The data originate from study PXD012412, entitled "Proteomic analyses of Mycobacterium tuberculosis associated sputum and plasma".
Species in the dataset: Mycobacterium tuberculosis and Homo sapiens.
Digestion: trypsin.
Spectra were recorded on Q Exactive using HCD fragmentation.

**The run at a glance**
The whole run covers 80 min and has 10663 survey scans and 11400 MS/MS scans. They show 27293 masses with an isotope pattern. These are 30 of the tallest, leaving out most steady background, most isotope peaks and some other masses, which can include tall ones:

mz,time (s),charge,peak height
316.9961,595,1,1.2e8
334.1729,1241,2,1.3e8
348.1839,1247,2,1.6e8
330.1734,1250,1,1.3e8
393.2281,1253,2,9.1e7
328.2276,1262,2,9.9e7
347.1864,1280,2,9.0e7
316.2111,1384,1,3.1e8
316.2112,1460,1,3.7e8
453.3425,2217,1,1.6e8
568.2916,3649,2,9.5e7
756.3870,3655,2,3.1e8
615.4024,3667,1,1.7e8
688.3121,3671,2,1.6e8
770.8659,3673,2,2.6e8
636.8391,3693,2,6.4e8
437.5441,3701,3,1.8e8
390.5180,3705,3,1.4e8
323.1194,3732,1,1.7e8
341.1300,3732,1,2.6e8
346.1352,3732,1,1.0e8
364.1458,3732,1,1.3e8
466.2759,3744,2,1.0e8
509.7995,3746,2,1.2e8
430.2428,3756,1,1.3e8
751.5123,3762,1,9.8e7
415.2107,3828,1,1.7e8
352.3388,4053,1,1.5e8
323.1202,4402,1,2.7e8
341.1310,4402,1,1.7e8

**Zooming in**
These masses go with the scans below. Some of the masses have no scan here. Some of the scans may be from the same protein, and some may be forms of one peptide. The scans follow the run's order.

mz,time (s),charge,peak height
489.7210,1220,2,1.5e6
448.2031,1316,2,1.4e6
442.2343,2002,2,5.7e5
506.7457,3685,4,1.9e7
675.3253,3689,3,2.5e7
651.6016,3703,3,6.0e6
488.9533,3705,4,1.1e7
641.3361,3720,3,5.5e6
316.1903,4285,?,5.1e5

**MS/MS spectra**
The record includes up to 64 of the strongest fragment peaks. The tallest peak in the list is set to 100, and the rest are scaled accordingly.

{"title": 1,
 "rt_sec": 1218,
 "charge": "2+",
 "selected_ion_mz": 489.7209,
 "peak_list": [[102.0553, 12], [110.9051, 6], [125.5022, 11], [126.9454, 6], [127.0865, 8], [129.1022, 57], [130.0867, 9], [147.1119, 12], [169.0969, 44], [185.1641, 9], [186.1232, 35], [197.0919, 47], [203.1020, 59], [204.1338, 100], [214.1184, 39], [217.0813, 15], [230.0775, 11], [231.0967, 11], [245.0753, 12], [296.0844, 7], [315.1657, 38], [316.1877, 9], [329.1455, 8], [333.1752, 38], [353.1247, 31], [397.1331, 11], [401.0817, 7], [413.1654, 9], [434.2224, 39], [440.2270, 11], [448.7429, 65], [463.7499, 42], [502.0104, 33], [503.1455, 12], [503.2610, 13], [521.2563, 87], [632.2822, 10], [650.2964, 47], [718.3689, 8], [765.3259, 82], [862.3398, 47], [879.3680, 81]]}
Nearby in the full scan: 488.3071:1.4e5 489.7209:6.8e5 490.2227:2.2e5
Assignments: 147.1119 -> y1 +K; 204.1338 -> y2 +G; 333.1752 -> y3 +E; 434.2224 -> y4 +T; 521.2563 -> y5 +S; 650.2964 -> y6 +E; 765.3259 -> y7 +D; 879.3680 -> y8 +N; 214.1184 -> b2 +VN; 329.1455 -> b3 +D; 129.1022 -> y1-H2O; 130.0867 -> y1-NH3; 315.1657 -> y3-H2O; 632.2822 -> y6-H2O; 862.3398 -> y8-NH3; 197.0919 -> b2-NH3; 186.1232 -> a2; 203.1020 -> int TE-CO; 217.0813 -> int ES; 230.0775 -> int ND; 231.0967 -> int TE; 245.0753 -> int DE; 102.0553 -> E immonium
Peptide: VNDESTEGK
Match confidence: almost certain
Source protein: Apolipoprotein B-100 (APOB, P04114)

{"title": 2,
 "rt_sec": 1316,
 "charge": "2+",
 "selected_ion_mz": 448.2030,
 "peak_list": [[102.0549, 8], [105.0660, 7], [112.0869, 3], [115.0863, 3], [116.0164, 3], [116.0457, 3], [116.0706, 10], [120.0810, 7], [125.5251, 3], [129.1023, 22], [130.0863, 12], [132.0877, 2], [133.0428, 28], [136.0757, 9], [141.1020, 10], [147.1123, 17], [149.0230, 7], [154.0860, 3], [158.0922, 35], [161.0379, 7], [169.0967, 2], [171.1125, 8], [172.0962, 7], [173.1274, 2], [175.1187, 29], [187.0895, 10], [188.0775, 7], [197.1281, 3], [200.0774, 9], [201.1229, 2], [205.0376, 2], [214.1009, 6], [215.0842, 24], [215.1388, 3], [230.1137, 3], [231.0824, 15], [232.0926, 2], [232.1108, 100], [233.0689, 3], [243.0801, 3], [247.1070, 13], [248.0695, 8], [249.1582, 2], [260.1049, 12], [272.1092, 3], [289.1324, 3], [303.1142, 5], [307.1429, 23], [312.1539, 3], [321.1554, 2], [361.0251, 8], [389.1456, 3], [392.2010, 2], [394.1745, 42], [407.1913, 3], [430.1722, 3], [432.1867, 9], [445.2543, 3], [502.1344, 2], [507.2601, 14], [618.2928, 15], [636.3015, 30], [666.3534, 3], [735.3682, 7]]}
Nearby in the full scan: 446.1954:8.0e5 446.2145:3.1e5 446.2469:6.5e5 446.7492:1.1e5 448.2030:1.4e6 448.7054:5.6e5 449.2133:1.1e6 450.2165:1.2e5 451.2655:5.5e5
Assignments: 147.1123 -> y1 +K; 307.1429 -> y2 +C(+57.02); 394.1745 -> y3 +S; 507.2601 -> y4 +I; 636.3015 -> y5 +E; 735.3682 -> y6 +V; 260.1049 -> b2 +C(+57.02)V; 389.1456 -> b3 +E; 129.1023 -> y1-H2O; 130.0863 -> y1-NH3; 289.1324 -> y2-H2O; 618.2928 -> y5-H2O; 133.0428 -> a1; 232.1108 -> a2; 173.1274 -> int IS-CO; 201.1229 -> int IS; 248.0695 -> int SC(+57.02); 102.0549 -> E immonium
Peptide: C(+57.02)VEISC(+57.02)K
Match confidence: almost certain
Source protein: Complement factor H (CFH, P08603)

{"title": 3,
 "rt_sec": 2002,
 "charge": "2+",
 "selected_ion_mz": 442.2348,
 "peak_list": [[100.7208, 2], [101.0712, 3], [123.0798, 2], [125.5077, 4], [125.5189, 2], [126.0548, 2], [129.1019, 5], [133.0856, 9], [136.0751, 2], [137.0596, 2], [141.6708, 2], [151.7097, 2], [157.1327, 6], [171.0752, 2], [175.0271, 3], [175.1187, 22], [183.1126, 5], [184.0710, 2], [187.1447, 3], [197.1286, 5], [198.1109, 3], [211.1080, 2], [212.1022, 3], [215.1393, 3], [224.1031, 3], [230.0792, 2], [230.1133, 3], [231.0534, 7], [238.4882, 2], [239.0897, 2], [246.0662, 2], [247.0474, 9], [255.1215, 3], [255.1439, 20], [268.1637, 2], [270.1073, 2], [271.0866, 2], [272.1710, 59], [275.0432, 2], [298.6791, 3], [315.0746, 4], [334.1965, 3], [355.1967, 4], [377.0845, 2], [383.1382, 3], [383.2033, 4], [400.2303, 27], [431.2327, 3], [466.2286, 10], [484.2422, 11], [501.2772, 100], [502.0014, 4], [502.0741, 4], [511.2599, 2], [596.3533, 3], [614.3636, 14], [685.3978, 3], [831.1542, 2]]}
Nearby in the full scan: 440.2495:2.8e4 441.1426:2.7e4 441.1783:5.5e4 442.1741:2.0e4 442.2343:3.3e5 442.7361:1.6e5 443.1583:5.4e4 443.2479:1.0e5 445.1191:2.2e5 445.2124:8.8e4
Assignments: 175.1187 -> y1 +R; 272.1710 -> y2 +P; 400.2303 -> y3 +Q; 355.1967 -> b4; 484.2422 -> b5 +E; 255.1439 -> y2-NH3; 383.2033 -> y3-NH3; 511.2599 -> y4-H2O; 466.2286 -> b5-H2O; 101.0712 -> Q immonium
Peptide: VSPAEQPR
Match confidence: highly likely
Source protein: F-box only protein 33 (FBXO33, Q7Z6M2)

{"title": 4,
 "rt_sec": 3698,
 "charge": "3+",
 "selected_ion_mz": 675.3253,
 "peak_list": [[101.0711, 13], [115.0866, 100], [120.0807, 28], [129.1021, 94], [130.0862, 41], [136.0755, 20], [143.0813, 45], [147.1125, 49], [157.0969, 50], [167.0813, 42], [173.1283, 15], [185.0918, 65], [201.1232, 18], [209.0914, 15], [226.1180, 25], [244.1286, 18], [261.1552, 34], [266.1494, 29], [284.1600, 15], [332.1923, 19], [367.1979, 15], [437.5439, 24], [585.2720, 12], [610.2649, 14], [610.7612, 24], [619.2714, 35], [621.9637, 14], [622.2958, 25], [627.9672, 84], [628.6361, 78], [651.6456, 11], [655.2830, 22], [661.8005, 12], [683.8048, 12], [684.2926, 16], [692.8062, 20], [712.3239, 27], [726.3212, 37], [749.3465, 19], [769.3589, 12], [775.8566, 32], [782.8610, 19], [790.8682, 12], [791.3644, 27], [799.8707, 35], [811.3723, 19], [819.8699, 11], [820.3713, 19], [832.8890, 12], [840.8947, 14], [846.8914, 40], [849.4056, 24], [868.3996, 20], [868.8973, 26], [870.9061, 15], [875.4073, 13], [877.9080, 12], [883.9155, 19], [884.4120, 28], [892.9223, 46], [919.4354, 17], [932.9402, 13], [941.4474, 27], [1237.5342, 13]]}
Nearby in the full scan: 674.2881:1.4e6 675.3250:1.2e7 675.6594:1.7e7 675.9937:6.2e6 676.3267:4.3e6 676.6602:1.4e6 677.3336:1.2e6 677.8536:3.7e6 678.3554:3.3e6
Assignments: 147.1125 -> y1 +K; 261.1552 -> y2 +N; 332.1923 -> y3 +A; 1237.5342 -> y11; 619.2714 -> y11^2; 692.8062 -> y12^2 +F; 749.3465 -> y13^2 +L; 799.8707 -> y14^2 +T; 849.4056 -> y15^2 +V; 892.9223 -> y16^2 +S; 941.4474 -> y17^2 +P; 627.9672 -> y17^3; 651.6456 -> y18^3 +A; 143.0813 -> b2 +AA; 129.1021 -> y1-H2O; 130.0862 -> y1-NH3; 244.1286 -> y2-NH3; 610.2649 -> y11-H2O^2; 610.7612 -> y11-NH3^2; 683.8048 -> y12-H2O^2; 684.2926 -> y12-NH3^2; 790.8682 -> y14-H2O^2; 791.3644 -> y14-NH3^2; 840.8947 -> y15-NH3^2; 883.9155 -> y16-H2O^2; 884.4120 -> y16-NH3^2; 932.9402 -> y17-NH3^2; 115.0866 -> a2; 157.0969 -> int PS-CO; 167.0813 -> int PS-H2O; 173.1283 -> int VT-CO; 185.0918 -> int PS; 201.1232 -> int VT; 266.1494 -> int PSV-H2O; 284.1600 -> int PSV; 101.0711 -> Q immonium; 120.0807 -> F immonium
Peptide: AAPSVTLFPPSSEELQANK with a calcium ion in place of two protons (+37.947 Da); the site is not settled
Match confidence: highly likely
Source protein: Immunoglobulin lambda constant 2 (IGLC2, P0DOY2) (or a close relative)

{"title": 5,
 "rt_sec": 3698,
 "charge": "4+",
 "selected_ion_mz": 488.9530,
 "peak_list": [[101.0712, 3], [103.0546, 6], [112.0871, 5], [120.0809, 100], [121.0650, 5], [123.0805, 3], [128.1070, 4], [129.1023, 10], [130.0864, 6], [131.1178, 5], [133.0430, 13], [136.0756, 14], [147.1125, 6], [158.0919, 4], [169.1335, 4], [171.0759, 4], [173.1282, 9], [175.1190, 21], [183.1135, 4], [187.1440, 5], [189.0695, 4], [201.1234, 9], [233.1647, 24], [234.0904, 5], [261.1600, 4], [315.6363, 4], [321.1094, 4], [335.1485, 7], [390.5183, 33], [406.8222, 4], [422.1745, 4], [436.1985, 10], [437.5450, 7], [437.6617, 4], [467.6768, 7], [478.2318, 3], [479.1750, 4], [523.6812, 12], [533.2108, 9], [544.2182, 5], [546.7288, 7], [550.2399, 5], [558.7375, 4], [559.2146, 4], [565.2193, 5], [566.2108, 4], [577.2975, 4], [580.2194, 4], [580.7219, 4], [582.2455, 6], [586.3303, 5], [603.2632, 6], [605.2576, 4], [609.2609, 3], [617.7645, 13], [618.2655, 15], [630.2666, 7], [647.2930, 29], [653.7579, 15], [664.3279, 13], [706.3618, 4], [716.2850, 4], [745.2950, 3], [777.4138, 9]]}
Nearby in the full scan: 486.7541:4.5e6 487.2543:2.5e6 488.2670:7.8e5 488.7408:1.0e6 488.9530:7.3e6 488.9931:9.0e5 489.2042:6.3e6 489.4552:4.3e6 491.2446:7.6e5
Assignments: 175.1190 -> y1 +R; 335.1485 -> y2 +C(+57.02); 436.1985 -> y3 +T; 550.2399 -> y4 +N; 647.2930 -> y5 +P; 566.2108 -> y9^2; 716.2850 -> y13^2; 261.1600 -> b2 +FL; 158.0919 -> y1-NH3; 533.2108 -> y4-NH3; 630.2666 -> y5-NH3; 315.6363 -> y5-NH3^2; 618.2655 -> b6-H2O; 233.1647 -> a2; 112.0871 -> R-NH3 immonium; 120.0809 -> F immonium; 133.0430 -> C(cam) immonium; 136.0756 -> Y immonium
Peptide: FLC(+57.02)TGGVSPYADPNTC(+57.02)R, carrying a calcium ion in place of two protons (+37.947 Da) at an undetermined site
Match confidence: highly likely
Source protein: Complement factor B (CFB, P00751)

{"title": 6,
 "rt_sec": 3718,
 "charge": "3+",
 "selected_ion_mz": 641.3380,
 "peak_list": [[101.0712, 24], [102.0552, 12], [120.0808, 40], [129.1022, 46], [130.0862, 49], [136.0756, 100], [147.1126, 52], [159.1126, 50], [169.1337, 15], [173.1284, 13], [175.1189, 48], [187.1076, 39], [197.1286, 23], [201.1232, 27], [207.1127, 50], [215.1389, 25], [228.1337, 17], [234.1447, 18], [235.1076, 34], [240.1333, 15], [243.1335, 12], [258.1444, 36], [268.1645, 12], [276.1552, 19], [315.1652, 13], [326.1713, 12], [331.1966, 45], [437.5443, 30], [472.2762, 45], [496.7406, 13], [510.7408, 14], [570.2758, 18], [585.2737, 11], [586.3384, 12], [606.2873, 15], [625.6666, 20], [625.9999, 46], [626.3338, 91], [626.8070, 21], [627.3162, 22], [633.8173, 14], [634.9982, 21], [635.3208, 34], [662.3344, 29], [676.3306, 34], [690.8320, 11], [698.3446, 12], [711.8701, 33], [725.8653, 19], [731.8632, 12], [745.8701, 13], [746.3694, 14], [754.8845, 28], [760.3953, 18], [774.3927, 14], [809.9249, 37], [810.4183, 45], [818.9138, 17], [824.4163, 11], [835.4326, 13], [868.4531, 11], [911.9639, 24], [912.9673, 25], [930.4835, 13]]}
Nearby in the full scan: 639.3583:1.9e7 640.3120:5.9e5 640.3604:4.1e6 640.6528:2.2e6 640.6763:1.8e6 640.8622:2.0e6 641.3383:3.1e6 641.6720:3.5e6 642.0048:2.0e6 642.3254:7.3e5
Assignments: 147.1126 -> y1 +K; 276.1552 -> y2 +E; 472.2762 -> y4 +PV; 698.3446 -> y13^2; 754.8845 -> y14^2 +L; 818.9138 -> y15^2 +Q; 868.4531 -> y16^2 +V; 911.9639 -> y17^2 +S; 187.1076 -> b2 +VS; 129.1022 -> y1-H2O; 130.0862 -> y1-NH3; 258.1444 -> y2-H2O; 746.3694 -> y14-NH3^2; 268.1645 -> b3-H2O; 159.1126 -> a2; 315.1652 -> int SVQ; 326.1713 -> int PVE; 101.0712 -> Q immonium; 102.0552 -> E immonium; 120.0808 -> F immonium
Peptide: VSVQLEASPAFLAVPVEK, carrying a potassium ion in place of a proton (+37.956 Da) at an undetermined site
Match confidence: about even
Source protein: Alpha-2-macroglobulin (A2M, P01023), if the peptide is right

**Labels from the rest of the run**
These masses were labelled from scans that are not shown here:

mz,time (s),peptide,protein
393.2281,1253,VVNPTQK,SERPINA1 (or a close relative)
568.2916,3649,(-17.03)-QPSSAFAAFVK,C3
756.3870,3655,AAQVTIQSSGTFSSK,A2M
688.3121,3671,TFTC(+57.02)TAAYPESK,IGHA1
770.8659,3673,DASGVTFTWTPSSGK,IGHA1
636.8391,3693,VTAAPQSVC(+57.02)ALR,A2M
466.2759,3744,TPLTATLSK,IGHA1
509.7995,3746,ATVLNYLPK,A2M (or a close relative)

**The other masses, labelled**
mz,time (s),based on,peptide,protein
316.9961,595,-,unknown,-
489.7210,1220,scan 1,VNDESTEGK,APOB
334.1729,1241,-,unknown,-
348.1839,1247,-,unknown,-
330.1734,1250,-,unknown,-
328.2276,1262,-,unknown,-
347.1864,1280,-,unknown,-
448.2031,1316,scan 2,C(+57.02)VEISC(+57.02)K,CFH
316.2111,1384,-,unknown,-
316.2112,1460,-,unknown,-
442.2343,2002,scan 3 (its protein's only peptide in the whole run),VSPAEQPR,FBXO33 (rests on one peptide)
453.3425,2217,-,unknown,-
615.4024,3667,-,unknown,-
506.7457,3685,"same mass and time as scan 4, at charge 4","AAPSVTLFPPSSEELQANK, carrying a calcium ion in place of two protons (+37.947 Da) at an undetermined site",IGLC2 (or a close relative)
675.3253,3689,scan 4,"AAPSVTLFPPSSEELQANK and a calcium ion in place of two protons (+37.947 Da), position not fixed by the fragments",IGLC2 (or a close relative)
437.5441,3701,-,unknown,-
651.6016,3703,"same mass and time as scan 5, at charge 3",FLC(+57.02)TGGVSPYADPNTC(+57.02)R + a calcium ion in place of two protons (+37.947 Da) (site open),CFB
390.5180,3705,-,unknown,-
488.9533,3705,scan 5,"FLC(+57.02)TGGVSPYADPNTC(+57.02)R plus a calcium ion in place of two protons (+37.947 Da), site not determined",CFB
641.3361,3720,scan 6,VSVQLEASPAFLAVPVEK with a potassium ion in place of a proton (+37.956 Da) (unlocalised) (only a guess),"A2M, if the peptide is right"
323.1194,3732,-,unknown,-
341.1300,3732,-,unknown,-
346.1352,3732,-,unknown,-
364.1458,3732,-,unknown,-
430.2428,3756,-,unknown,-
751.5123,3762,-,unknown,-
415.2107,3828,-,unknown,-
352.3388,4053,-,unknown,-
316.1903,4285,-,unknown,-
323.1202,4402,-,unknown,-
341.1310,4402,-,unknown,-